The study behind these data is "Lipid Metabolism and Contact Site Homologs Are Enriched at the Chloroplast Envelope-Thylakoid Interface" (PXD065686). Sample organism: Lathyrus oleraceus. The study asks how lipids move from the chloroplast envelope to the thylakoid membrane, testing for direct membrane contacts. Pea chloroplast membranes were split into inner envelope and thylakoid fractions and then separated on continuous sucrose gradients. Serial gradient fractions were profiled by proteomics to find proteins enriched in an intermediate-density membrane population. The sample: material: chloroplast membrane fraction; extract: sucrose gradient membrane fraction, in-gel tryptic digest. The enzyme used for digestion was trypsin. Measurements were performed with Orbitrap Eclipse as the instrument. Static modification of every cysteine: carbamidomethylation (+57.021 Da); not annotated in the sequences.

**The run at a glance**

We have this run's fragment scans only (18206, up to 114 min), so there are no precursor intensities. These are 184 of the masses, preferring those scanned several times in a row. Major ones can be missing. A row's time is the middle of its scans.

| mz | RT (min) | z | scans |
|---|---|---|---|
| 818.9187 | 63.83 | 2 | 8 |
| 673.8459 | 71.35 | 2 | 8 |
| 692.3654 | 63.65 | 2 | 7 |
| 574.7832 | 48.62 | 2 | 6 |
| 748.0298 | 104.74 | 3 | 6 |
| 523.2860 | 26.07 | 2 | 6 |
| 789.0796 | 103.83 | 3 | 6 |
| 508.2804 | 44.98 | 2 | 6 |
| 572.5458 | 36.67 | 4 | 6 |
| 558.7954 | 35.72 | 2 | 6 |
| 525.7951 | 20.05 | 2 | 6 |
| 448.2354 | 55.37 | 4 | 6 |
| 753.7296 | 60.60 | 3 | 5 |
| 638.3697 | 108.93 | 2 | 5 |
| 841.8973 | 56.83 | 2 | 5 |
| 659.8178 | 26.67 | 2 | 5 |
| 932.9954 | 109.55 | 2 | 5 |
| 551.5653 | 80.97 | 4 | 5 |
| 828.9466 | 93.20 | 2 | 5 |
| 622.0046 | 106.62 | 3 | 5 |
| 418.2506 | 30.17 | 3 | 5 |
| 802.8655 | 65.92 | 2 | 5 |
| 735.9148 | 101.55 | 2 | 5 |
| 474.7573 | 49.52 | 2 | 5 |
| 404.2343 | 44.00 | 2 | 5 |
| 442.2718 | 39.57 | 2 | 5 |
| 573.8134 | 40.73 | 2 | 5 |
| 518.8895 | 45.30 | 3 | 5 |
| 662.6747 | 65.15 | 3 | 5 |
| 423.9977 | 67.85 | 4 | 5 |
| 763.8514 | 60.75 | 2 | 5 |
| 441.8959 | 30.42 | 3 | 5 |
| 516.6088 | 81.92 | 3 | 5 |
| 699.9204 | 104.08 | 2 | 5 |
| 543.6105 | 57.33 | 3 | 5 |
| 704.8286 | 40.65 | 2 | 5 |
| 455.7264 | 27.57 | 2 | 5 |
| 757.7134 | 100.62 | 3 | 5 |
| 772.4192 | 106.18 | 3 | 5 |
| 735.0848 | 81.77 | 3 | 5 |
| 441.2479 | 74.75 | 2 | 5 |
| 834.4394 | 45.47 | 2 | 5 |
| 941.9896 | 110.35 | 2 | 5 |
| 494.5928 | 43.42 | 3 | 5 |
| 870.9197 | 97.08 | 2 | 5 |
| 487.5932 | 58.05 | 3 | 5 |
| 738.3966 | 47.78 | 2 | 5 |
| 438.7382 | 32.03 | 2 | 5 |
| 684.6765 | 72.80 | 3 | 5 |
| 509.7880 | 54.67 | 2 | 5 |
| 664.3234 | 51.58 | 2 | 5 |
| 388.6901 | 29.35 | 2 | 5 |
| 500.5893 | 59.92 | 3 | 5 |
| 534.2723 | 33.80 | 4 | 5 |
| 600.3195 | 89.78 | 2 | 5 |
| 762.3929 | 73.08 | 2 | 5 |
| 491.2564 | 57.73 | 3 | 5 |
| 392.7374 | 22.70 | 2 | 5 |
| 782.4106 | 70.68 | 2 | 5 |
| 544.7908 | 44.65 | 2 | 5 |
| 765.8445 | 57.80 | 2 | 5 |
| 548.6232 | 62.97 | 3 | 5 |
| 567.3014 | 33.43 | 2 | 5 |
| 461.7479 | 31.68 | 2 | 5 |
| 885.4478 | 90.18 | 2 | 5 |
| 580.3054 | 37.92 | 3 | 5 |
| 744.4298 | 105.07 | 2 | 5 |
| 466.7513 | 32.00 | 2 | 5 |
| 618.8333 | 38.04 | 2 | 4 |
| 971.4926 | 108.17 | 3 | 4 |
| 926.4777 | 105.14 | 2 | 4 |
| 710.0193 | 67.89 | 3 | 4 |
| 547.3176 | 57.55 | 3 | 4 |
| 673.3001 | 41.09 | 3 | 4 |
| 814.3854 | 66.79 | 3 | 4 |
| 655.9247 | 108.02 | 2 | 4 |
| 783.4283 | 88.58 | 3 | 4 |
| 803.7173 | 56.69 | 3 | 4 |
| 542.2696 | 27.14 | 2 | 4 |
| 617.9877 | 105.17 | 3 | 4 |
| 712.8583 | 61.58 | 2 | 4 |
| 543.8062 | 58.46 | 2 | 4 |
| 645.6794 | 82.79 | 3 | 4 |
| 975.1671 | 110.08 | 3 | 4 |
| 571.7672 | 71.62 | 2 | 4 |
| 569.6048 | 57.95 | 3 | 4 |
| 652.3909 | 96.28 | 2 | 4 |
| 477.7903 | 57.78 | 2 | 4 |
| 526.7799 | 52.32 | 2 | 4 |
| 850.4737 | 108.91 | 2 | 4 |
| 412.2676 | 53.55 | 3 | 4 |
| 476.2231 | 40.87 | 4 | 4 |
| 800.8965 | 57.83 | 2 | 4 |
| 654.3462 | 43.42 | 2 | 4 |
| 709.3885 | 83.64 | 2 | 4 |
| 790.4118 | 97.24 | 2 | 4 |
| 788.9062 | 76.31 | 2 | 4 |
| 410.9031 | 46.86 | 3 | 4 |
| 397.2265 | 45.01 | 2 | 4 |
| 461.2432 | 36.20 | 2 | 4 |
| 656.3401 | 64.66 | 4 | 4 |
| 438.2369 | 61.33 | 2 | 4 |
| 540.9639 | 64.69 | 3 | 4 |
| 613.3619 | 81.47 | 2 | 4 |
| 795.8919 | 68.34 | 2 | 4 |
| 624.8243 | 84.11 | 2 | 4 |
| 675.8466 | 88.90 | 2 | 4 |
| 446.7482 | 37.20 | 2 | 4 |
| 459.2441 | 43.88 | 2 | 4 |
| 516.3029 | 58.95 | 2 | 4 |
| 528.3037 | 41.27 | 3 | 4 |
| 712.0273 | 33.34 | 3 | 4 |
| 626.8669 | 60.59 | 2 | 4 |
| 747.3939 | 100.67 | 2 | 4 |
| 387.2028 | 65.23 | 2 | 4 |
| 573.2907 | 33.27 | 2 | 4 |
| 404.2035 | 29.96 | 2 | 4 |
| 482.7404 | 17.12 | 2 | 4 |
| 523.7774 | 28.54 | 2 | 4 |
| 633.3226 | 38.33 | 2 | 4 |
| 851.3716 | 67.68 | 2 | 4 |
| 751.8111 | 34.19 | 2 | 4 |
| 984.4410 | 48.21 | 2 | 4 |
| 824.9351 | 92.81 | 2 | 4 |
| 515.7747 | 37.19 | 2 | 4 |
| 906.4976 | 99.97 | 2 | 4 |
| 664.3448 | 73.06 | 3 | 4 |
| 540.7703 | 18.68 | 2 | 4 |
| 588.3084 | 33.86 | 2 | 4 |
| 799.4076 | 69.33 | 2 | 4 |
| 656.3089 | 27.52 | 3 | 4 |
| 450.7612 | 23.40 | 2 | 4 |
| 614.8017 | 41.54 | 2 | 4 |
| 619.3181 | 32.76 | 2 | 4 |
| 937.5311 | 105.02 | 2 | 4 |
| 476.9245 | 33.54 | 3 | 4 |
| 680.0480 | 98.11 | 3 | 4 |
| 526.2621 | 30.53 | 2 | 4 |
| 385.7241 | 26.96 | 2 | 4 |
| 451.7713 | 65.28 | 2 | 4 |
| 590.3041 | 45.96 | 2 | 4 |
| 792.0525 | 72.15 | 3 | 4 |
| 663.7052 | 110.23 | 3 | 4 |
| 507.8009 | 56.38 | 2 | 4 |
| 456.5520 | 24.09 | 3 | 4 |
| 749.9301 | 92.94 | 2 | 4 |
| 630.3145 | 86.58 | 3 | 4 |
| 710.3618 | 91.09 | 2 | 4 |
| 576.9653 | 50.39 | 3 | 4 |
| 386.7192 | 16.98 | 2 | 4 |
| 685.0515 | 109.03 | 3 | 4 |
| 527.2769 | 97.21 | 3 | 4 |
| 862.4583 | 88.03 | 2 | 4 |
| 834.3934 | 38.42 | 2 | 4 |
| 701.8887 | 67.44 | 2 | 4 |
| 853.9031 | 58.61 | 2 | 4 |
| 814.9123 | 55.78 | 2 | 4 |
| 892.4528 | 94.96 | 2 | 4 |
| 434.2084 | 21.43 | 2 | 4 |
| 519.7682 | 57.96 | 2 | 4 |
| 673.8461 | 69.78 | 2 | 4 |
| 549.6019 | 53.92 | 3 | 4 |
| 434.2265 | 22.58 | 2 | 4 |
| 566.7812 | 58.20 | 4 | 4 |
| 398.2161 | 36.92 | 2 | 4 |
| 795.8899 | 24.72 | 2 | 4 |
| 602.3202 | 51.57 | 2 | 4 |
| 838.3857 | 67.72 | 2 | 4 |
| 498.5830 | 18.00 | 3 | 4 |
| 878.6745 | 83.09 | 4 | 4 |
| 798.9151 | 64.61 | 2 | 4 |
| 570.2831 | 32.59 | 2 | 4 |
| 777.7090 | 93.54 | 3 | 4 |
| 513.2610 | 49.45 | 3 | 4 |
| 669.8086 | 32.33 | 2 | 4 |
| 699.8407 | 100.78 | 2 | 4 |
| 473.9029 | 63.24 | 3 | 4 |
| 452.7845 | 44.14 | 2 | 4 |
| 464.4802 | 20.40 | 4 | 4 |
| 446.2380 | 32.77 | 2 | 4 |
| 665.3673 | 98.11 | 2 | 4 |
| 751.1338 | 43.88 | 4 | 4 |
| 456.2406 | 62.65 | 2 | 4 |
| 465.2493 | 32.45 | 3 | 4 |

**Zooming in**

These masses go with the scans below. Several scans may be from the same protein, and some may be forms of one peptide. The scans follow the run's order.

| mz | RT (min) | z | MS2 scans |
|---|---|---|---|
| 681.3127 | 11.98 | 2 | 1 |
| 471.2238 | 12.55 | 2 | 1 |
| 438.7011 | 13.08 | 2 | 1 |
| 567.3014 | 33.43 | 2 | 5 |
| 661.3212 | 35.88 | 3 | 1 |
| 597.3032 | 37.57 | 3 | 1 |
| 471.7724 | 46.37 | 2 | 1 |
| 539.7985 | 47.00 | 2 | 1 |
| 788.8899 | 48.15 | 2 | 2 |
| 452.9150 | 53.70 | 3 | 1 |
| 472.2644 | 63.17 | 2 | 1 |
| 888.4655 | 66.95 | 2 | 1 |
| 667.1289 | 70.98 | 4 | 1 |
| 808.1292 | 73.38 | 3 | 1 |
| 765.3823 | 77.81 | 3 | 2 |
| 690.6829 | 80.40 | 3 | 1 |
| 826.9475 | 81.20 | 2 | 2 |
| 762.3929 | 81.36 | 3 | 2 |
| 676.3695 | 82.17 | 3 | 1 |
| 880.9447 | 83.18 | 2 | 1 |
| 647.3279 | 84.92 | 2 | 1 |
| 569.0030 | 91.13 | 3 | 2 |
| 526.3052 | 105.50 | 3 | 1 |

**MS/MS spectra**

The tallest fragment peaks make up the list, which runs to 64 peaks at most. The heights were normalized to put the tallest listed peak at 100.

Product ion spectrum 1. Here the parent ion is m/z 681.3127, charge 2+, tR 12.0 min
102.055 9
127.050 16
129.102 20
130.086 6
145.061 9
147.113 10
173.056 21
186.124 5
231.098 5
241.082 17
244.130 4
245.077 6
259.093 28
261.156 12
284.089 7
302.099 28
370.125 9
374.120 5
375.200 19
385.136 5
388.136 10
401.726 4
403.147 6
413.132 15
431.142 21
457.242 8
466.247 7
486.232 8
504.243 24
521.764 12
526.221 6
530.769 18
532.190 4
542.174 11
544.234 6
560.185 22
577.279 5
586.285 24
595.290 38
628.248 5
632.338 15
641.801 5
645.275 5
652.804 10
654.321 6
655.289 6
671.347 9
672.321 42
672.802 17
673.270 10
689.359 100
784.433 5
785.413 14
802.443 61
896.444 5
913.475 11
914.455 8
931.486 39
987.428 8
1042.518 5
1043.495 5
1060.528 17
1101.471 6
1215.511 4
Ion assignments:
y1 147.113
y2 261.156
y3 375.200
y4 504.243
y5 632.338
y6 689.359
y7 802.443
y7 2+ 401.726
y8 931.486
y8 2+ 466.247
y9 1060.528
y9 2+ 530.769
y10 2+ 595.290
y11 2+ 652.804
b2 173.056
b3 302.099
b4 431.142
b5 560.185
b6 673.270
b9 987.428
b10 1101.471
b11 1215.511
y1-H2O 129.102
y1-NH3 130.086
y2-NH3 244.130
y4-H2O 486.232
y6-H2O 671.347
y7-H2O 784.433
y7-NH3 785.413
y8-H2O 913.475
y8-NH3 914.455
y8-H2O 2+ 457.242
y9-H2O 1042.518
y9-NH3 1043.495
y9-H2O 2+ 521.764
y10-H2O 2+ 586.285
b3-H2O 284.089
b4-H2O 413.132
b5-H2O 542.174
a2 145.061
a4 403.147
a5 532.190
a6 645.275
precursor-NH3 2+ 672.802
internal GK 186.124
internal EE-CO 231.098
internal EE-H2O 241.082
internal DE 245.077
internal EE 259.093
internal EEE-H2O 370.125
internal DEE 374.120
internal EEE 388.136
Imm-E 102.055
Plausible peptides: {"GDEEELGKENNK": "high"}

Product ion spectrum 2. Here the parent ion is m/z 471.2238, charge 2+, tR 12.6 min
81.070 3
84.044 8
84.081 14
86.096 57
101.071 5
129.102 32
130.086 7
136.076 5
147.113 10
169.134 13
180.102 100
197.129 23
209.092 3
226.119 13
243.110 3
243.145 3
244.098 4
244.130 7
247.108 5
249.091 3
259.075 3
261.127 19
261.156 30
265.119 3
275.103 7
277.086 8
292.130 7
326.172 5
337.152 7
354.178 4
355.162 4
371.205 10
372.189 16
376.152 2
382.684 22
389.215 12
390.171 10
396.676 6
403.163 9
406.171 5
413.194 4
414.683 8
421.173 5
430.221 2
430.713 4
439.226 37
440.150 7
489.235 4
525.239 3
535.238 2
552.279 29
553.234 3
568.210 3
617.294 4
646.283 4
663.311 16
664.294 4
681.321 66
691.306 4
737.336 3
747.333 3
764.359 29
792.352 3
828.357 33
Ion assignments:
y1 147.113
y2 261.156
y3 389.215
y4 552.279
y5 681.321
y6 828.357
y6 2+ 414.683
b2 261.127
b3 390.171
b4 553.234
y1-H2O 129.102
y1-NH3 130.086
y2-H2O 243.145
y2-NH3 244.130
y3-H2O 371.205
y3-NH3 372.189
y5-H2O 663.311
y5-NH3 664.294
y6-CH4SO 764.359
y6-CH4SO 2+ 382.684
y6-NH3 2+ 406.171
b2-CH4SO 197.129
b3-CH4SO 326.172
b4-CH4SO 489.235
b5-CH4SO 617.294
a4 525.239
precursor-CH4SO 2+ 439.226
internal QN 243.110
internal M(ox)E-CO 249.091
internal M(ox)E-H2O 259.075
internal M(ox)E 277.086
internal YQ 292.130
internal EYQ-H2O 403.163
internal EYQ 421.173
internal M(ox)EY 440.150
internal M(ox)EYQ 568.210
Imm-E-H2O 84.044
Imm-K-NH3 84.081
Imm-L/I 86.096
Imm-Q 101.071
Imm-Y 136.076
Plausible peptides: {"LM(ox)EYQNK": "high"}

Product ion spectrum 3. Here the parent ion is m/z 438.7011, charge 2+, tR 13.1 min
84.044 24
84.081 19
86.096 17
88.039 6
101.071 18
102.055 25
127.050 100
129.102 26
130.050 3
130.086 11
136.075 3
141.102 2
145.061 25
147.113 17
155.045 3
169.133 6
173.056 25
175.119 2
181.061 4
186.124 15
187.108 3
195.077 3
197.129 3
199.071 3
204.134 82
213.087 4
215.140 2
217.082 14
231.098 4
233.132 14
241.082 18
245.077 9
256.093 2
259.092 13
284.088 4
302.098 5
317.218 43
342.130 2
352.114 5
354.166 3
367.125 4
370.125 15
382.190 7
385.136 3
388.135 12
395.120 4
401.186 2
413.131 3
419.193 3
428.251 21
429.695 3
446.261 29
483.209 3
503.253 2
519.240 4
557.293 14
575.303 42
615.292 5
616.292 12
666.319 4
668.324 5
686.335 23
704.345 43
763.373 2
Relative to scan 1, this peptide measures about 485.22 Da lighter. Recurring here: that scan's b2, b3 and y1. Moved by the same mass: scan 1's y6 to 204.134 (y2 here), y7 to 317.218 (y3 here), y8 to 446.261 (y4 here), y9 to 575.303 (y5 here).
Ion assignments:
y1 147.113
y2 204.134
y3 317.218
y4 446.261
y5 575.303
y6 704.345
b2 173.056
b3 302.098
y1-H2O 129.102
y1-NH3 130.086
y2-H2O 186.124
y2-NH3 187.108
y4-H2O 428.251
y5-H2O 557.293
y6-H2O 686.335
y7-H2O 2+ 401.186
b2-H2O 155.045
b3-H2O 284.088
b4-H2O 413.131
a2 145.061
precursor-H2O 2+ 429.695
internal DE-CO 217.082
internal EE-CO 231.098
internal EE-H2O 241.082
internal DE 245.077
internal EE 259.092
internal EEE-H2O 370.125
internal EEE 388.135
Imm-E-H2O 84.044
Imm-K-NH3 84.081
Imm-L/I 86.096
Imm-D 88.039
Imm-E 102.055
Plausible peptides: {"GDEEELGK": "high"}

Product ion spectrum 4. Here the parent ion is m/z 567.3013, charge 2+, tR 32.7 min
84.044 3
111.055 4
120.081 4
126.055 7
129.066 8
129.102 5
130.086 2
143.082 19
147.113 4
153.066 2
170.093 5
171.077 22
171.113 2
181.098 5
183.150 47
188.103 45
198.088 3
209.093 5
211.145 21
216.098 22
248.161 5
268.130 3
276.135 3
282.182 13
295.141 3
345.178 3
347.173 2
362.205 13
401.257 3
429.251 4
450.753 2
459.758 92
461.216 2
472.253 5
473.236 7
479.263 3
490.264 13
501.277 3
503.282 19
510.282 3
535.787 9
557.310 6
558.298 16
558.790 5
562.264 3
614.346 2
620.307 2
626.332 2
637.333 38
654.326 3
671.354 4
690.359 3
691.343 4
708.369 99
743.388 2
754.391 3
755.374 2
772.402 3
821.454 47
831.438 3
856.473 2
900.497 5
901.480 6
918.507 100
Ion assignments:
y1 147.113
y2 248.161
y3 362.205
y4 490.264
y5 637.333
y6 708.369
y7 821.454
y8 918.507
y8 2+ 459.758
y9 2+ 510.282
b2 216.098
b7 772.402
y1-H2O 129.102
y1-NH3 130.086
y3-NH3 345.178
y4-H2O 472.253
y4-NH3 473.236
y5-NH3 620.307
y6-H2O 690.359
y6-NH3 691.343
y8-H2O 900.497
y8-NH3 901.480
y8-H2O 2+ 450.753
y9-H2O 2+ 501.277
b2-H2O 198.088
b3-H2O 295.141
b5-H2O 479.263
b6-H2O 626.332
b7-H2O 754.391
b7-NH3 755.374
a2 188.103
precursor-H2O 2+ 558.298
precursor-NH3 2+ 558.790
internal PL-CO 183.150
internal PL 211.145
internal FQ 276.135
internal PLA 282.182
internal AFQ 347.173
internal PLAF 429.251
internal AFQN 461.216
internal PLAFQ 557.310
internal PLAFQN 671.354
Imm-Q-NH3 84.044
Imm-F 120.081
Plausible peptides: {"NTPLAFQNTK": "high"}

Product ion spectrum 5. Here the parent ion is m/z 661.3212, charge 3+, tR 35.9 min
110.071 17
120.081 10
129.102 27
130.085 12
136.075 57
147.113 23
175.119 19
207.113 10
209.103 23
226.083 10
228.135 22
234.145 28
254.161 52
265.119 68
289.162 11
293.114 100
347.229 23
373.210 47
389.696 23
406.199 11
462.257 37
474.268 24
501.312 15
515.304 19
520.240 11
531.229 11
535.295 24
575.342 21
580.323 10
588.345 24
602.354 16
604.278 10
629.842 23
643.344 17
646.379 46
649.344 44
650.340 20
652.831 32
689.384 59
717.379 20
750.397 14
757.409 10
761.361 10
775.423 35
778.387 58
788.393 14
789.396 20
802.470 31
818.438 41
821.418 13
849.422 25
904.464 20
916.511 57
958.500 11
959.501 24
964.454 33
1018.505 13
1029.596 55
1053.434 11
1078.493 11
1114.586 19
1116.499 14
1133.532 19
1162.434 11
Ion assignments:
y1 147.113
y2 234.145
y3 347.229
y4 462.257
y5 575.342
y6 646.379
y7 775.423
y8 904.464
y9 1018.505
y10 1133.532
b2 254.161
b5 535.295
b6 649.344
b7 778.387
b7 2+ 389.696
b8 849.422
b9 964.454
b10 1078.493
b11 2+ 604.278
y1-H2O 129.102
y1-NH3 130.085
y7-H2O 757.409
y10-NH3 1116.499
b7-NH3 761.361
Plausible peptides: {"RPPPSNEADNEEALDLSK": "high"}

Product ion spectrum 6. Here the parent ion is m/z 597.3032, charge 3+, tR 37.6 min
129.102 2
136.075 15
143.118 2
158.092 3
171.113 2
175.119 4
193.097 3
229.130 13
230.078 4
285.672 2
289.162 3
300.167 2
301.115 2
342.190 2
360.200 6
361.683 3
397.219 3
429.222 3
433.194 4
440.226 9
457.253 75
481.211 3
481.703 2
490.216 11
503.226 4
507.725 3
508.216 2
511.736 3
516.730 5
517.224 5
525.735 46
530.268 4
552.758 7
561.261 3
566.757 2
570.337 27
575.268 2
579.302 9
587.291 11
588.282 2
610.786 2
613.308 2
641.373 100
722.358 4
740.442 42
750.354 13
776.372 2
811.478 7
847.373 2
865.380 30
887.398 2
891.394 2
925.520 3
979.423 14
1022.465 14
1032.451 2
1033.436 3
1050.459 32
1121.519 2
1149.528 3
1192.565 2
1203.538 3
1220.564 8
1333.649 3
Ion assignments:
y1 175.119
y3 289.162
y4 360.200
y5 457.253
y5 2+ 229.130
y6 570.337
y6 2+ 285.672
y7 641.373
y8 740.442
y9 811.478
y10 925.520
b4 342.190
b5 429.222
b6 530.268
b7 587.291
b8 750.354
b9 865.380
b9 2+ 433.194
b10 979.423
b10 2+ 490.216
b11 1050.459
b11 2+ 525.735
b12 1149.528
b12 2+ 575.268
b13 1220.564
b13 2+ 610.786
b14 1333.649
y1-NH3 158.092
y5-NH3 440.226
b9-H2O 847.373
b10-H2O 2+ 481.211
b10-NH3 2+ 481.703
b11-H2O 1032.451
b11-NH3 1033.436
b11-H2O 2+ 516.730
b11-NH3 2+ 517.224
b12-NH3 2+ 566.757
b13-NH3 1203.538
a8 722.358
a11 1022.465
a13 1192.565
internal AV-CO 143.118
internal AV 171.113
internal DN 230.078
internal DNA 301.115
Imm-Y 136.075
Plausible peptides: {"GRGASTGYDNAVALPAGGR": "high"}

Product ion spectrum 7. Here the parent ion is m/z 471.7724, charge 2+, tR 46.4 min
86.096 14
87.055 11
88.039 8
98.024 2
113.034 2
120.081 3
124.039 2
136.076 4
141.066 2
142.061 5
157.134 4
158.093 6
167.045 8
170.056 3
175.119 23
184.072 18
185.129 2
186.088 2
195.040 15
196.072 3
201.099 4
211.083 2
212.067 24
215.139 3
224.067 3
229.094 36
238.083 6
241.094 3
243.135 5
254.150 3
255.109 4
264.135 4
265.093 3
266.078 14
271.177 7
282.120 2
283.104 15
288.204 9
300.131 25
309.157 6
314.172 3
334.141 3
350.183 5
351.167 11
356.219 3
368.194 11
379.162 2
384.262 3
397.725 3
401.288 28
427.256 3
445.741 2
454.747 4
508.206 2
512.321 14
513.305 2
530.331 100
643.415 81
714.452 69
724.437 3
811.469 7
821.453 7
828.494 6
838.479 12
Ion assignments:
y1 175.119
y2 288.204
y3 401.288
y4 530.331
y5 643.415
y6 714.452
y7 828.494
b2 229.094
b3 300.131
y1-NH3 158.093
y2-NH3 271.177
y3-NH3 384.262
y4-H2O 512.321
y4-NH3 513.305
y7-NH3 811.469
b2-H2O 211.083
b2-NH3 212.067
b3-H2O 282.120
b3-NH3 283.104
a1 87.055
a2 201.099
internal AI-CO 157.134
internal AI 185.129
internal NA 186.088
internal IE-CO 215.139
internal IE 243.135
internal AIE 314.172
internal IEL 356.219
internal AIEL 427.256
Imm-L/I 86.096
Plausible peptides: {"NNAIELIR": "high"}

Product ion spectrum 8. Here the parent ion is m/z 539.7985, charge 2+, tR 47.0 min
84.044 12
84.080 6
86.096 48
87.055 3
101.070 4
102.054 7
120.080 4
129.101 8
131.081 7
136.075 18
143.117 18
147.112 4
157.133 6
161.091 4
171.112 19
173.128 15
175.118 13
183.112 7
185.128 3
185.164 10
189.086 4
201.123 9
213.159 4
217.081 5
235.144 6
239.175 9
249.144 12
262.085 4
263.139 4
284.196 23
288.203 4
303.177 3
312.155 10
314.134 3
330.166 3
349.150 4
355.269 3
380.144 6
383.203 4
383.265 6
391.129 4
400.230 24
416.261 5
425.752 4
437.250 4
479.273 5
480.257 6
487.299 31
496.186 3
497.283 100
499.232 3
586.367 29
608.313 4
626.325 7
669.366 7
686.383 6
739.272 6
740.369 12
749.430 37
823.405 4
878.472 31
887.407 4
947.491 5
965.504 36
Ion assignments:
y1 175.118
y2 288.203
y3 416.261
y4 487.299
y5 586.367
y6 749.430
y7 878.472
y8 965.504
b2 201.123
b3 330.166
y8-H2O 947.491
b2-H2O 183.112
b3-H2O 312.155
a2 173.128
internal VA-CO 143.117
internal VA 171.112
internal SE-CO 189.086
internal SE 217.081
internal YV-CO 235.144
internal YV 263.139
internal SEY 380.144
Imm-E-H2O 84.044
Imm-L/I 86.096
Imm-Q 101.070
Imm-E 102.054
Imm-Y 136.075
Plausible peptides: {"ISEYVAQLR": "high"}

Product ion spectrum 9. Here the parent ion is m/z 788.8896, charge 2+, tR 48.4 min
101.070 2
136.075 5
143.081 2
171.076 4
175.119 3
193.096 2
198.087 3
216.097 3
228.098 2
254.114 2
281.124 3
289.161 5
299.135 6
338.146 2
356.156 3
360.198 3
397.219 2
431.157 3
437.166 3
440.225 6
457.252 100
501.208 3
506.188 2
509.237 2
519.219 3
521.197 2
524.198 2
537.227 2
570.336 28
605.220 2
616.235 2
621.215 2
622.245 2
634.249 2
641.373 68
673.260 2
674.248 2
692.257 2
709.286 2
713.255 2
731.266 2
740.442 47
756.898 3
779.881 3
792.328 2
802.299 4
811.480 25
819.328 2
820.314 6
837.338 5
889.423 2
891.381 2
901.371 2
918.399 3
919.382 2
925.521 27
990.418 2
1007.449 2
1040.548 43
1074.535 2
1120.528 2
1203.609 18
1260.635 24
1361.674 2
Compared with scan 6, this peptide measures about 213.12 Da lighter. Shared peaks include that scan's y3, y4, y5, y6, y7, y8, y9 and y10. Shifted by that mass: that scan's b5 to 216.097 (b3 here), b8 to 537.227 (b6 here), b11 to 837.338 (b9 here), b13 to 1007.449 (b11 here), b14 to 1120.528 (b12 here).
Ion assignments:
y1 175.119
y3 289.161
y4 360.198
y5 457.252
y6 570.336
y7 641.373
y8 740.442
y9 811.480
y10 925.521
y11 1040.548
y12 1203.609
y13 1260.635
y14 1361.674
b3 216.097
b6 537.227
b9 837.338
b11 1007.449
b12 1120.528
y5-NH3 440.225
b3-H2O 198.087
b4-H2O 299.135
b5-H2O 356.156
b6-H2O 519.219
b7-H2O 634.249
b9-H2O 819.328
b9-NH3 820.314
b10-H2O 918.399
b10-NH3 919.382
b11-NH3 990.418
a2 101.070
a6 509.237
precursor-H2O 2+ 779.881
internal TGYD 437.166
Imm-Y 136.075
Plausible peptides: {"GASTGYDNAVALPAGGR": "high"}

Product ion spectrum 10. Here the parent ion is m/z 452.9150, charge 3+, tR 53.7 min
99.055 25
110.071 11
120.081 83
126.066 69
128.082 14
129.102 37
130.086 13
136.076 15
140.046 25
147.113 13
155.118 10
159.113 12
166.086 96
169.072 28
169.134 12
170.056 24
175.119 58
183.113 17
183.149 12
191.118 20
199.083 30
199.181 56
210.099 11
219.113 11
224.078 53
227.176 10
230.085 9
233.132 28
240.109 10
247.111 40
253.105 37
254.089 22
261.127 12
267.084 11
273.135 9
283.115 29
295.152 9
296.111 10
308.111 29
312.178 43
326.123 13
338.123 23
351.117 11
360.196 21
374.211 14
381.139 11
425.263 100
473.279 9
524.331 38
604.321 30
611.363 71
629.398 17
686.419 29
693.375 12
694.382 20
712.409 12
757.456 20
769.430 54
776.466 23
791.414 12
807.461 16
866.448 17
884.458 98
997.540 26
Ion assignments:
y1 175.119
y2 312.178
y3 425.263
y4 524.331
y5 611.363
y6 712.409
y7 769.430
y8 884.458
y9 997.540
b2 247.111
b3 360.196
b4 473.279
y2-NH3 295.152
y8-H2O 866.448
b2-CH4SO 183.113
a2 219.113
internal M(ox)LI 374.211
Imm-H 110.071
Plausible peptides: {"VM(ox)LIDGTSVIHR": "high"}

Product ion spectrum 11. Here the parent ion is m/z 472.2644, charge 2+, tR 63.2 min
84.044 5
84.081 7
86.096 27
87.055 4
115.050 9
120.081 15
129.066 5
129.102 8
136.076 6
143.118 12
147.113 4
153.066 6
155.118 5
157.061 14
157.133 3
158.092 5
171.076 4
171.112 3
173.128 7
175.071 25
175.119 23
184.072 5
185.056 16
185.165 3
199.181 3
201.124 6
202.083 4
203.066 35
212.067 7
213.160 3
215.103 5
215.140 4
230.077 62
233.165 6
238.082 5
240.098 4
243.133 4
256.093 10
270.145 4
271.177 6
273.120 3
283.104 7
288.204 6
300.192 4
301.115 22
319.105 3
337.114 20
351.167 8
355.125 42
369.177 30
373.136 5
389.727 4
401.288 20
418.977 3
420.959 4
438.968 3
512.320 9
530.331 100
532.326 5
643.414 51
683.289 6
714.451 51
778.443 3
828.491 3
Against scan 7, this peptide measures about 0.98 Da heavier. Shared peaks include that scan's y1, y2, y3, y4, y5, y6 and y7. Shifted by that mass: scan 7's b2 to 230.077, b3 to 301.115.
Ion assignments:
y1 175.119
y2 288.204
y3 401.288
y4 530.331
y5 643.414
y6 714.451
y7 828.491
b2 230.077
b3 301.115
y1-NH3 158.092
y2-NH3 271.177
y4-H2O 512.320
b2-H2O 212.067
b3-H2O 283.104
a2 202.083
a3 273.120
internal IE-CO 215.140
internal IE 243.133
Imm-E-H2O 84.044
Imm-L/I 86.096
Imm-N 87.055
Plausible peptides: {"N(deam)NAIELIR": "medium", "NN(deam)AIELIR": "very low"}

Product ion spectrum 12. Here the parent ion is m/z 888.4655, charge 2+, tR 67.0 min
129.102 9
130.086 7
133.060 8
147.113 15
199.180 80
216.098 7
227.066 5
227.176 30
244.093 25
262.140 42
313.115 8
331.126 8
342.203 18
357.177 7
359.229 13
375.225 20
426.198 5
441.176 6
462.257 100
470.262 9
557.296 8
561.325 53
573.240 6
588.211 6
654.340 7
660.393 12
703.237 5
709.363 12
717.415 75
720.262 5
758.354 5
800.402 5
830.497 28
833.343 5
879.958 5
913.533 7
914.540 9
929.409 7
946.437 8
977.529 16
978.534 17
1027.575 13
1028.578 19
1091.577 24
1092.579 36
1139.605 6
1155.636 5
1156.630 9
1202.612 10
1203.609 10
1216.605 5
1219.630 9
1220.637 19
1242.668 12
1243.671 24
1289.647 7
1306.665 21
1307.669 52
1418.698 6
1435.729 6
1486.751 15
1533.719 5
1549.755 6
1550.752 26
Ion assignments:
y1 147.113
y2 262.140
y3 375.225
y4 462.257
y5 561.325
y6 660.393
y7 717.415
y8 830.497
y9 977.529
y10 1091.577
y11 1219.630
y12 1306.665
y14 1549.755
b2 227.176
b3 342.203
b4 470.262
b5 557.296
b8 946.437
y1-H2O 129.102
y1-NH3 130.086
y9-CH4SO 913.533
y10-CH4SO 1027.575
y11-CH4SO 1155.636
y11-NH3 1202.612
y12-CH4SO 1242.668
y12-NH3 1289.647
b8-NH3 929.409
a2 199.180
precursor-NH3 2+ 879.958
internal QS 216.098
internal DQ 244.093
internal DQS-H2O 313.115
internal DQS 331.126
internal IDQ 357.177
y9 M+1 978.534
y11-NH3 M+1 1203.609
Plausible peptides: {"LIDQSQNM(ox)IGVVSLDK": "high"}

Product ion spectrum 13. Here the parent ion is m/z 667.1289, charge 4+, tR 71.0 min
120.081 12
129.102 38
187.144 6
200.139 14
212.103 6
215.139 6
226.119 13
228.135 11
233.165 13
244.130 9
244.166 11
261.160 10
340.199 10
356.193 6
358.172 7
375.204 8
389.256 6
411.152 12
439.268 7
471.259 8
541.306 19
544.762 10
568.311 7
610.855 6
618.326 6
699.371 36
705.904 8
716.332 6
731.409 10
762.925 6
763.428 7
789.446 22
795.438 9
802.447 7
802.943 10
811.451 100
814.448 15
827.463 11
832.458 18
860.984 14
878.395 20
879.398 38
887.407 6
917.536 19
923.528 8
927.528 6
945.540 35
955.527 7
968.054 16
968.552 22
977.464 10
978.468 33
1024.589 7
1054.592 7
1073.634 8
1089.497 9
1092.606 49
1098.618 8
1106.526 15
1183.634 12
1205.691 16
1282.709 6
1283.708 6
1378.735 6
Ion assignments:
y2 244.166
y6 699.371
y7 827.463
y8 955.527
y9 1054.592
y10 1183.634
y11 1282.709
y12 2+ 705.904
y13 2+ 762.925
y14 2+ 811.451
y14 3+ 541.306
y15 2+ 860.984
y16 2+ 917.536
y17 2+ 968.054
y18 2+ 1024.589
b2 244.130
b3 358.172
b4 471.259
b5 618.326
b6 731.409
b7 832.458
b8 945.540
y1-H2O 129.102
y14-H2O 2+ 802.447
y14-NH3 2+ 802.943
b2-H2O 226.119
b7-H2O 814.448
b8-H2O 927.528
internal IT-CO 187.144
internal PN 212.103
internal IT 215.139
internal IF-CO 233.165
internal IF 261.160
internal PNK 340.199
internal NIF 375.204
internal VPNK 439.268
internal PNKVE 568.311
Imm-F 120.081
y13 2+ M+1 763.428
y17 2+ M+1 968.552
y11 M+1 1283.708
Plausible peptides: {"DKNIFITLVPNKVEVQKPQETPK": "high"}
Probable second peptide in the scan: GGLQVYEFEYK/2 at m/z 666.83, with b3 228.135, b4 356.193, y6 878.395, y7 977.464

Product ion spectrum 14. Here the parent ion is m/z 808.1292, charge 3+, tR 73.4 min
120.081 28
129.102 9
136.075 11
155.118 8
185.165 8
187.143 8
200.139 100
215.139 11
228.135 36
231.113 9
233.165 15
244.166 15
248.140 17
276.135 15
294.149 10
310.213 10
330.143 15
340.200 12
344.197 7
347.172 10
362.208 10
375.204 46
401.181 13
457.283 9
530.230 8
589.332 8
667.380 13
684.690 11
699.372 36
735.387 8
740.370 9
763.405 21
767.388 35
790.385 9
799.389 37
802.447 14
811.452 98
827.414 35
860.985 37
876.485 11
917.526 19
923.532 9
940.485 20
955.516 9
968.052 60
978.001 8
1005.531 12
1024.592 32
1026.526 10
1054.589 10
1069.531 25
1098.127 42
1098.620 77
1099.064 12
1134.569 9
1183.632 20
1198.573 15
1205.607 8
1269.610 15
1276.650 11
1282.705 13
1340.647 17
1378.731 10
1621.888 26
Against scan 13, the neutral mass is about 243.12 Da lighter. Shared peaks include scan 13's y9, y10, y11, y14 2+, y15 2+, y16 2+, y17 2+ and y18 2+. Moved by the same mass: scan 13's b4 to 228.135 (b2 here), b5 to 375.204 (b3 here), b7 to 589.332 (b5 here).
Ion assignments:
y2 244.166
y6 699.372
y8 955.516
y9 1054.589
y10 1183.632
y11 1282.705
y14 1621.888
y14 2+ 811.452
y15 2+ 860.985
y16 2+ 917.526
y17 2+ 968.052
y18 2+ 1024.592
y19 2+ 1098.127
b2 228.135
b3 375.204
b5 589.332
y1-H2O 129.102
a2 200.139
precursor-NH3 3+ 802.447
internal IT-CO 187.143
internal IT 215.139
internal LVP 310.213
internal PNK 340.200
internal FIT-H2O 344.197
internal FIT 362.208
internal PNKVEV 667.380
Imm-F 120.081
y19 2+ M+1 1098.620
Plausible peptides: {"NIFITLVPNKVEVQKPQETPK": "high"}

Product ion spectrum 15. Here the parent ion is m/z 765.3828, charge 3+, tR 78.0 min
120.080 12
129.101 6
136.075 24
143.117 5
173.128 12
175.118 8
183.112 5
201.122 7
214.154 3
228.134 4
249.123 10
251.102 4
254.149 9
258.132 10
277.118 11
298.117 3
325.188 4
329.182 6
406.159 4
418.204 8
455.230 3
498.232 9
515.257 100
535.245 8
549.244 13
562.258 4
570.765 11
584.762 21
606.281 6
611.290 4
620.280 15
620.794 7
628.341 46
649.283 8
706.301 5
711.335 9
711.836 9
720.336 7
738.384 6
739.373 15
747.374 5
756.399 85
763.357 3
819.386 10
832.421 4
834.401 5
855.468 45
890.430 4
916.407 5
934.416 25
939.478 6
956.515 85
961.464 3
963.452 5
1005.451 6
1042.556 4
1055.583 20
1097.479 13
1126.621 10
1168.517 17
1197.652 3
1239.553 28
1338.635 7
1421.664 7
Ion assignments:
y1 175.118
y4 418.204
y5 515.257
y5 2+ 258.132
y6 628.341
y7 756.399
y8 855.468
y9 956.515
y10 1055.583
y11 1126.621
y12 1197.652
y14 2+ 738.384
b2 277.118
b3 406.159
b5 649.283
b6 706.301
b7 819.386
b8 934.416
b9 1097.479
b9 2+ 549.244
b10 1168.517
b10 2+ 584.762
b11 1239.553
b11 2+ 620.280
b13 2+ 720.336
y5-NH3 498.232
y7-NH3 739.373
b8-H2O 916.407
b13-H2O 1421.664
b13-H2O 2+ 711.335
a2 249.123
internal VT-CO 173.128
internal VT-H2O 183.112
internal VT 201.122
internal VQ 228.134
internal LPGG 325.188
internal TVQ 329.182
Imm-F 120.080
Imm-Y 136.075
b13-H2O 2+ M+1 711.836
Plausible peptides: {"FEEKDGIDYAAVTVQLPGGER": "high"}

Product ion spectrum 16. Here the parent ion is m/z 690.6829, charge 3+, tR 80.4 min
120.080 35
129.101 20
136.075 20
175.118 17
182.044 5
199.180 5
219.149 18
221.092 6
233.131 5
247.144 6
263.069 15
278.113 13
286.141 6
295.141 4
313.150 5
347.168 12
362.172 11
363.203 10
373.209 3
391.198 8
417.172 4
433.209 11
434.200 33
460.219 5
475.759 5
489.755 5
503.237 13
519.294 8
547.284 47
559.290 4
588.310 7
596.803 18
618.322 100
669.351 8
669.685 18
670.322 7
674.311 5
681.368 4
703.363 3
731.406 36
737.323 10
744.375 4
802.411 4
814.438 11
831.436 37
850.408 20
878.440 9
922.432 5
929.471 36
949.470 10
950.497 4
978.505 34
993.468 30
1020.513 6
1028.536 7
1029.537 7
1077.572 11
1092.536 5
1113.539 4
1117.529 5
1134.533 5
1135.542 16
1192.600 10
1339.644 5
Ion assignments:
y1 175.118
y3 347.168
y4 434.200
y5 547.284
y6 618.322
y7 731.406
y8 878.440
y9 993.468
y10 1092.536
b2 221.092
b3 278.113
b4 391.198
b5 519.294
b8 831.436
b9 978.505
b9 2+ 489.755
b10 1077.572
b11 1192.600
b11 2+ 596.803
b12 1339.644
b12 2+ 670.322
y4-NH3 417.172
y8-CH4SO 814.438
y9-CH4SO 929.471
y10-CH4SO 1028.536
a4 363.203
precursor-CH4SO 3+ 669.351
internal FV-CO 219.149
internal FV 247.144
internal DM(ox) 263.069
internal PSQ-H2O 295.141
internal PSQ 313.150
internal FVD 362.172
internal PSQF 460.219
internal PSQFV 559.290
internal PSQFVD 674.311
Imm-F 120.080
Imm-Y 136.075
precursor-CH4SO 3+ M+1 669.685
y10-CH4SO M+1 1029.537
Plausible peptides: {"YGGLKPSQFVDM(ox)IALSGDR": "high"}

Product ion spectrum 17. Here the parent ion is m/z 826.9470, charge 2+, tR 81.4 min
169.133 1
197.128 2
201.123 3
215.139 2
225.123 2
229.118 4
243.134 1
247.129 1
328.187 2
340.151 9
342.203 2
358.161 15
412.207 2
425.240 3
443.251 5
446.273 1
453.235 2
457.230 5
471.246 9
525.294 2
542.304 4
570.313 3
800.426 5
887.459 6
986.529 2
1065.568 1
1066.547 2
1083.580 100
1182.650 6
Ion assignments:
y4 446.273
y7 800.426
y8 887.459
y9 986.529
y10 1083.580
y11 1182.650
b2 243.134
b3 358.161
b4 471.246
b5 570.313
y10-H2O 1065.568
y10-NH3 1066.547
b2-H2O 225.123
b3-H2O 340.151
b4-H2O 453.235
a2 215.139
a4 443.251
internal VP-CO 169.133
internal VP 197.128
internal SL 201.123
internal LD 229.118
internal DLV 328.187
internal LDL 342.203
internal DLVP 425.240
Plausible peptides: {"ELDLVPVSPQESLAR": "high"}

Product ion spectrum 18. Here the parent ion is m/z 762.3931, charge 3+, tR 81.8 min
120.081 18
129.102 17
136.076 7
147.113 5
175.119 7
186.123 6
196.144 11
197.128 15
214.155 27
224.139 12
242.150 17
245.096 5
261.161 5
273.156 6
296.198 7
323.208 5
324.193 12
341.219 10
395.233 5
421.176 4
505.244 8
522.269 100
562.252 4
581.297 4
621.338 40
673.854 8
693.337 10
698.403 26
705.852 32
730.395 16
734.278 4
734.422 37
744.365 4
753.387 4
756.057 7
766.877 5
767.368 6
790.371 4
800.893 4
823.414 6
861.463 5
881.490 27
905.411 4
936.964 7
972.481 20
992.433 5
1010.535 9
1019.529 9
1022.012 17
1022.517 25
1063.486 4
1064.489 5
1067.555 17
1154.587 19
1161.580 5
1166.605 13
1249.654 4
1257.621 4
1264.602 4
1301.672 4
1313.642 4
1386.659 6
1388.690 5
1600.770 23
Ion assignments: none made
Plausible peptides: no confident match
Seems to contain ions of: QLVASGKPDSFSGEFLVPSYR/3 at m/z 762.06, with y1 175.119, b2 242.150, b3 341.219, y4 522.269, y5 621.338, y6 734.422, y7 881.490, y8 1010.535, y9 1067.555, y10 1154.587, y12 1388.690, y14 1600.770

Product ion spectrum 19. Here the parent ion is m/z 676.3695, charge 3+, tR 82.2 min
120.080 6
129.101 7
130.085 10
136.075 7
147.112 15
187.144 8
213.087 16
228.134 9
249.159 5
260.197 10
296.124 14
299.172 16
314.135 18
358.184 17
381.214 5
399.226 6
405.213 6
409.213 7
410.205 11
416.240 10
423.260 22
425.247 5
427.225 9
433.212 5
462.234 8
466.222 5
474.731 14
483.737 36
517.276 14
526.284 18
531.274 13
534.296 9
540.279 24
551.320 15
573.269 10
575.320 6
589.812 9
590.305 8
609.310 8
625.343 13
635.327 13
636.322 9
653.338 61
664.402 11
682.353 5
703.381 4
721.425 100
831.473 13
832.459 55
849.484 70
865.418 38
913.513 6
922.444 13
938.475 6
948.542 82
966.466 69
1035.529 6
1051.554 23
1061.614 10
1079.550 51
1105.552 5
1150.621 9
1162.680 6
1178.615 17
Ion assignments:
y1 147.112
y2 260.197
y3 423.260
y4 551.320
y5 664.402
y6 721.425
y7 849.484
y7 2+ 425.247
y10 1162.680
y16 2+ 913.513
b3 358.184
b6 653.338
b8 865.418
b8 2+ 433.212
b9 966.466
b9 2+ 483.737
b10 1079.550
b10 2+ 540.279
b11 1178.615
b11 2+ 589.812
b13 2+ 682.353
y1-H2O 129.101
y1-NH3 130.085
y4-NH3 534.296
y7-NH3 832.459
b6-H2O 635.327
b9-H2O 2+ 474.731
b10-H2O 2+ 531.274
a6 625.343
a9 938.475
a10 1051.554
a11 1150.621
internal PD 213.087
internal VQ 228.134
internal TPD-H2O 296.124
internal QGL 299.172
internal TPD 314.135
internal LQY 405.213
internal GLQY 462.234
internal PDTIV 526.284
Imm-Y 136.075
Plausible peptides: {"SNRPPTPDTIVQGLQYLK": "high"}

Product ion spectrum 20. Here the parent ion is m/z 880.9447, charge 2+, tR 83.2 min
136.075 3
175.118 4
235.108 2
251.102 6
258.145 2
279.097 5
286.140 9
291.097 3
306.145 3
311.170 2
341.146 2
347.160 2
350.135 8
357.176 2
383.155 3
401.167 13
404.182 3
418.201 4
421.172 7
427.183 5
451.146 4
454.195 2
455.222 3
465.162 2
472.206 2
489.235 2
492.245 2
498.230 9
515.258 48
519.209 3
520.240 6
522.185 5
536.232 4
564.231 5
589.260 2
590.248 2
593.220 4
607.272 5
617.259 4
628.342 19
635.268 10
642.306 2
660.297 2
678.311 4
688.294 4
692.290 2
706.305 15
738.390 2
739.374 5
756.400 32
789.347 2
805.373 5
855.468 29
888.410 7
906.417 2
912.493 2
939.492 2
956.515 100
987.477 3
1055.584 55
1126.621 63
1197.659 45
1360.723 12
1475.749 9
Compared with scan 15, this peptide measures about 533.25 Da lighter. The peaks in common include that scan's y5, y6, y7, y8, y9, y10, y11 and y12. Shifted by that mass: that scan's b7 to 286.140 (b3 here), b8 to 401.167 (b4 here), b9 to 564.231 (b5 here), b10 to 635.268 (b6 here), b11 to 706.305 (b7 here).
Ion assignments:
y1 175.118
y4 418.201
y5 515.258
y6 628.342
y7 756.400
y8 855.468
y9 956.515
y10 1055.584
y11 1126.621
y12 1197.659
y13 1360.723
y14 1475.749
b3 286.140
b4 401.167
b5 564.231
b6 635.268
b7 706.305
b8 805.373
b9 906.417
y5-NH3 498.230
y7-NH3 739.374
y9-NH3 939.492
b4-H2O 383.155
b6-H2O 617.259
b7-H2O 688.294
b9-H2O 888.410
b10-H2O 987.477
a3 258.145
a5 536.232
a6 607.272
a7 678.311
internal YA 235.108
internal DY-CO 251.102
internal DY 279.097
internal YAA 306.145
internal PGGE 341.146
internal DYA 350.135
internal DYAA 421.172
Imm-Y 136.075
Plausible peptides: {"DGIDYAAVTVQLPGGER": "high"}

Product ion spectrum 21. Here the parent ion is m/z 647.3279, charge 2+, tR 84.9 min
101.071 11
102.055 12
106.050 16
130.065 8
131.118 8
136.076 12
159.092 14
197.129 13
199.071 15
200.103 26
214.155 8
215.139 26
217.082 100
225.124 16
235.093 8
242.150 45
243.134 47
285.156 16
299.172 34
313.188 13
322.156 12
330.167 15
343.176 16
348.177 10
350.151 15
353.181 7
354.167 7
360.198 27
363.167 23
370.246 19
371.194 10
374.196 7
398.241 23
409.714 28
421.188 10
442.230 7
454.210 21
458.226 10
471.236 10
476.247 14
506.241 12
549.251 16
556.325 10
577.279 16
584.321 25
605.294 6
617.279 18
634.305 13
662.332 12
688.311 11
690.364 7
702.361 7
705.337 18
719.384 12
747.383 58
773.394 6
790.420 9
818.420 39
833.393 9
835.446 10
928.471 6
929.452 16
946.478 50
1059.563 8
Ion assignments:
y1 106.050
y2 235.093
y3 348.177
b2 242.150
b3 299.172
b4 398.241
b5 584.321
b6 747.383
b7 818.420
b8 946.478
b9 1059.563
y2-H2O 217.082
y3-H2O 330.167
y4-H2O 458.226
b2-NH3 225.124
b8-H2O 928.471
b8-NH3 929.452
a2 214.155
a4 370.246
a5 556.325
a6 719.384
internal AQ 200.103
internal LE-CO 215.139
internal LE 243.134
internal QGV 285.156
internal AQL 313.188
internal WY-CO 322.156
internal GVW 343.176
internal WY 350.151
internal QLE-H2O 353.181
internal YAQ 363.167
internal QLE 371.194
internal WYA 421.188
internal AQLE 442.230
internal QGVW 471.236
internal GVWY 506.241
Imm-Q 101.071
Imm-E 102.055
Imm-Y 136.076
Imm-W 159.092
Plausible peptides: {"IQGVWYAQLES": "high"}

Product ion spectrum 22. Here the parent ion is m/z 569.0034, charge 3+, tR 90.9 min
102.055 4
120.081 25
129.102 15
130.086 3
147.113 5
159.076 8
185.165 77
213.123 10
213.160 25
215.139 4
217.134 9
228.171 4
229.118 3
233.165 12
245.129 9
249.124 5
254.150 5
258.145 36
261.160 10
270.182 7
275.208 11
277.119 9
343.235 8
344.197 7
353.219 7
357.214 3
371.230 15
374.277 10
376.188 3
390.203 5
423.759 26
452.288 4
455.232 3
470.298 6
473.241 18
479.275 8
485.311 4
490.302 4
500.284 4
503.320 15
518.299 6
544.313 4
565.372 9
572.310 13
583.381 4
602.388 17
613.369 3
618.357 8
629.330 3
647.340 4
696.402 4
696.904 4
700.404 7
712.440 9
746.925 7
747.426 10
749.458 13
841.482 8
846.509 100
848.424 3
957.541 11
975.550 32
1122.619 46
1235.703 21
Ion assignments:
y1 147.113
y2 275.208
y3 374.277
y4 503.320
y5 602.388
y6 749.458
y7 846.509
y7 2+ 423.759
y8 975.550
y9 1122.619
y10 1235.703
y10 2+ 618.357
y12 2+ 696.402
y13 2+ 746.925
b2 213.160
b4 371.230
b5 470.298
b6 583.381
y1-H2O 129.102
y1-NH3 130.086
y4-H2O 485.311
y8-H2O 957.541
y8-H2O 2+ 479.275
b4-H2O 353.219
b5-H2O 452.288
b6-H2O 565.372
b7-H2O 712.440
b8-H2O 841.482
a2 185.165
a4 343.235
internal TG 159.076
internal LT 215.139
internal PF-CO 217.134
internal VK 228.171
internal VE 229.118
internal LF-CO 233.165
internal PF 245.129
internal FE-CO 249.124
internal TGV 258.145
internal LF 261.160
internal GVL 270.182
internal FE 277.119
internal PFV 344.197
internal EVK 357.214
internal FVE 376.188
internal LFE 390.203
internal EPFV 473.241
internal PFVEV 572.310
internal PFVEVK 700.404
Imm-E 102.055
Imm-F 120.081
y12 2+ M+1 696.904
y13 2+ M+1 747.426
Plausible peptides: {"VLTGVLFEPFVEVKK": "high"}

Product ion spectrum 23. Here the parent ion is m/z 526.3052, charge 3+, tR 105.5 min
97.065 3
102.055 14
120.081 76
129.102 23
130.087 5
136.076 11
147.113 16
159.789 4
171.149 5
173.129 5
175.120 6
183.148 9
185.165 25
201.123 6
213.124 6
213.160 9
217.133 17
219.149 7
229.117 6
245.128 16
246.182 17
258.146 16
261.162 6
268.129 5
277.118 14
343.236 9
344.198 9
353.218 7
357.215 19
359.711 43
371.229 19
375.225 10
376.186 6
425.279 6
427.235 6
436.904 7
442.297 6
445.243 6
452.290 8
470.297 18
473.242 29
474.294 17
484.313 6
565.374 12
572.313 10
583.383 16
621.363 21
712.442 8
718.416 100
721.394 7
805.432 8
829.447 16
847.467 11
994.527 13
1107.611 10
Compared with scan 22, the neutral mass is about 128.09 Da lighter. The peaks in common include that scan's b2, b4, b5, b6 and y1. Moved by the same mass: scan 22's y3 to 246.182 (y2 here), y4 to 375.225 (y3 here), y5 to 474.294 (y4 here), y6 to 621.363 (y5 here), y7 to 718.416 (y6 here).
Ion assignments:
y1 147.113
y2 246.182
y3 375.225
y4 474.294
y5 621.363
y6 718.416
y6 2+ 359.711
y8 994.527
y9 1107.611
b2 213.160
b4 371.229
b5 470.297
b6 583.383
y1-H2O 129.102
y1-NH3 130.087
y3-H2O 357.215
y7-H2O 829.447
b4-H2O 353.218
b5-H2O 452.290
b6-H2O 565.374
b7-H2O 712.442
a2 185.165
a4 343.236
internal VE-CO 201.123
internal PF-CO 217.133
internal VE 229.117
internal PF 245.128
internal TGV 258.146
internal LF 261.162
internal FE 277.118
internal PFV 344.198
internal FVE 376.186
internal EPFV 473.242
internal PFVEV 572.313
Imm-E 102.055
Imm-F 120.081
Plausible peptides: {"VLTGVLFEPFVEVK": "high"}

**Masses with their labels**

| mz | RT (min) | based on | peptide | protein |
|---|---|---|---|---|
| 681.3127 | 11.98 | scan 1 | GDEEELGKENNK | PSBO |
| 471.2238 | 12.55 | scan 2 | LM(ox)EYQNK | Ferritin (A0A9D4YB96) |
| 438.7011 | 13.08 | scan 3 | GDEEELGK | PSBO |
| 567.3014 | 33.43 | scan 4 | NTPLAFQNTK | PSBO |
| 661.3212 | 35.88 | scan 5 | RPPPSNEADNEEALDLSK | Translation initiation factor IF-3 (A0A9D5APJ7) |
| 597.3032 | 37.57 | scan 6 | GRGASTGYDNAVALPAGGR | PSBO |
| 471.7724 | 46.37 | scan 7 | NNAIELIR | Translation initiation factor IF-3 (A0A9D5APJ7) |
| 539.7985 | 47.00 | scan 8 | ISEYVAQLR | Ferritin (A0A9D4YB96) |
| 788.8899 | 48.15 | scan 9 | GASTGYDNAVALPAGGR | PSBO |
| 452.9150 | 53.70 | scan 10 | VM(ox)LIDGTSVIHR | 5'-3' exonuclease domain-containing protein (A0A9D4ZYI5) |
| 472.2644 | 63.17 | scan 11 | N(deam)NAIELIR (site uncertain) | Translation initiation factor IF-3 (A0A9D5APJ7) |
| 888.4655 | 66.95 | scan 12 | LIDQSQNM(ox)IGVVSLDK | Translation initiation factor IF-3 (A0A9D5APJ7) |
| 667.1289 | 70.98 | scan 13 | DKNIFITLVPNKVEVQKPQETPK | Translation initiation factor IF-3 (A0A9D5APJ7) |
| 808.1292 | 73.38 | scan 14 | NIFITLVPNKVEVQKPQETPK | Translation initiation factor IF-3 (A0A9D5APJ7) |
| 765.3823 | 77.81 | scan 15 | FEEKDGIDYAAVTVQLPGGER | PSBO |
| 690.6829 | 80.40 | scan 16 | YGGLKPSQFVDM(ox)IALSGDR | 5'-3' exonuclease domain-containing protein (A0A9D4ZYI5) |
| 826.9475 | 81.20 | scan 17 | ELDLVPVSPQESLAR | a variant or close relative of Ferritin (A0A9D4YB96) |
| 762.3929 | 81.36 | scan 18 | unassigned | - |
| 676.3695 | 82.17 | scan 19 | SNRPPTPDTIVQGLQYLK | 5'-3' exonuclease domain-containing protein (A0A9D4ZYI5) |
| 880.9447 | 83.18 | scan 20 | DGIDYAAVTVQLPGGER | PSBO |
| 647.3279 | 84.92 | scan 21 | IQGVWYAQLES | PSBO |
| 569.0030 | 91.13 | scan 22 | VLTGVLFEPFVEVKK | a variant or close relative of Ferritin (A0A9D4YB96) |
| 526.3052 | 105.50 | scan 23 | VLTGVLFEPFVEVK | a variant or close relative of Ferritin (A0A9D4YB96) |

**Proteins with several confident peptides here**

- Scans 1, 3, 4, 6, 9, 15, 20 and 21: 8 peptides of Oxygen-evolving enhancer protein 1, chloroplastic (PSBO, P14226). These scans cover residues 149-158, 184-204, 242-272 and 319-329 of its 329 residues.
- Scans 2, 8, 17, 22 and 23: 5 peptides of Ferritin (KIW84_021040, A0A9D4YB96) or of its close relatives.
- Scans 5, 7, 11, 12, 13 and 14: 5 peptides of Translation initiation factor IF-3 (KIW84_040294, A0A9D5APJ7). These scans cover residues 60-77, 85-100, 200-207 and 226-248 of its 261 residues.
- Scans 10, 16 and 19: 3 peptides of 5'-3' exonuclease domain-containing protein (KIW84_073122, A0A9D4ZYI5). These scans cover residues 114-125, 209-226 and 303-321 of its 442 residues.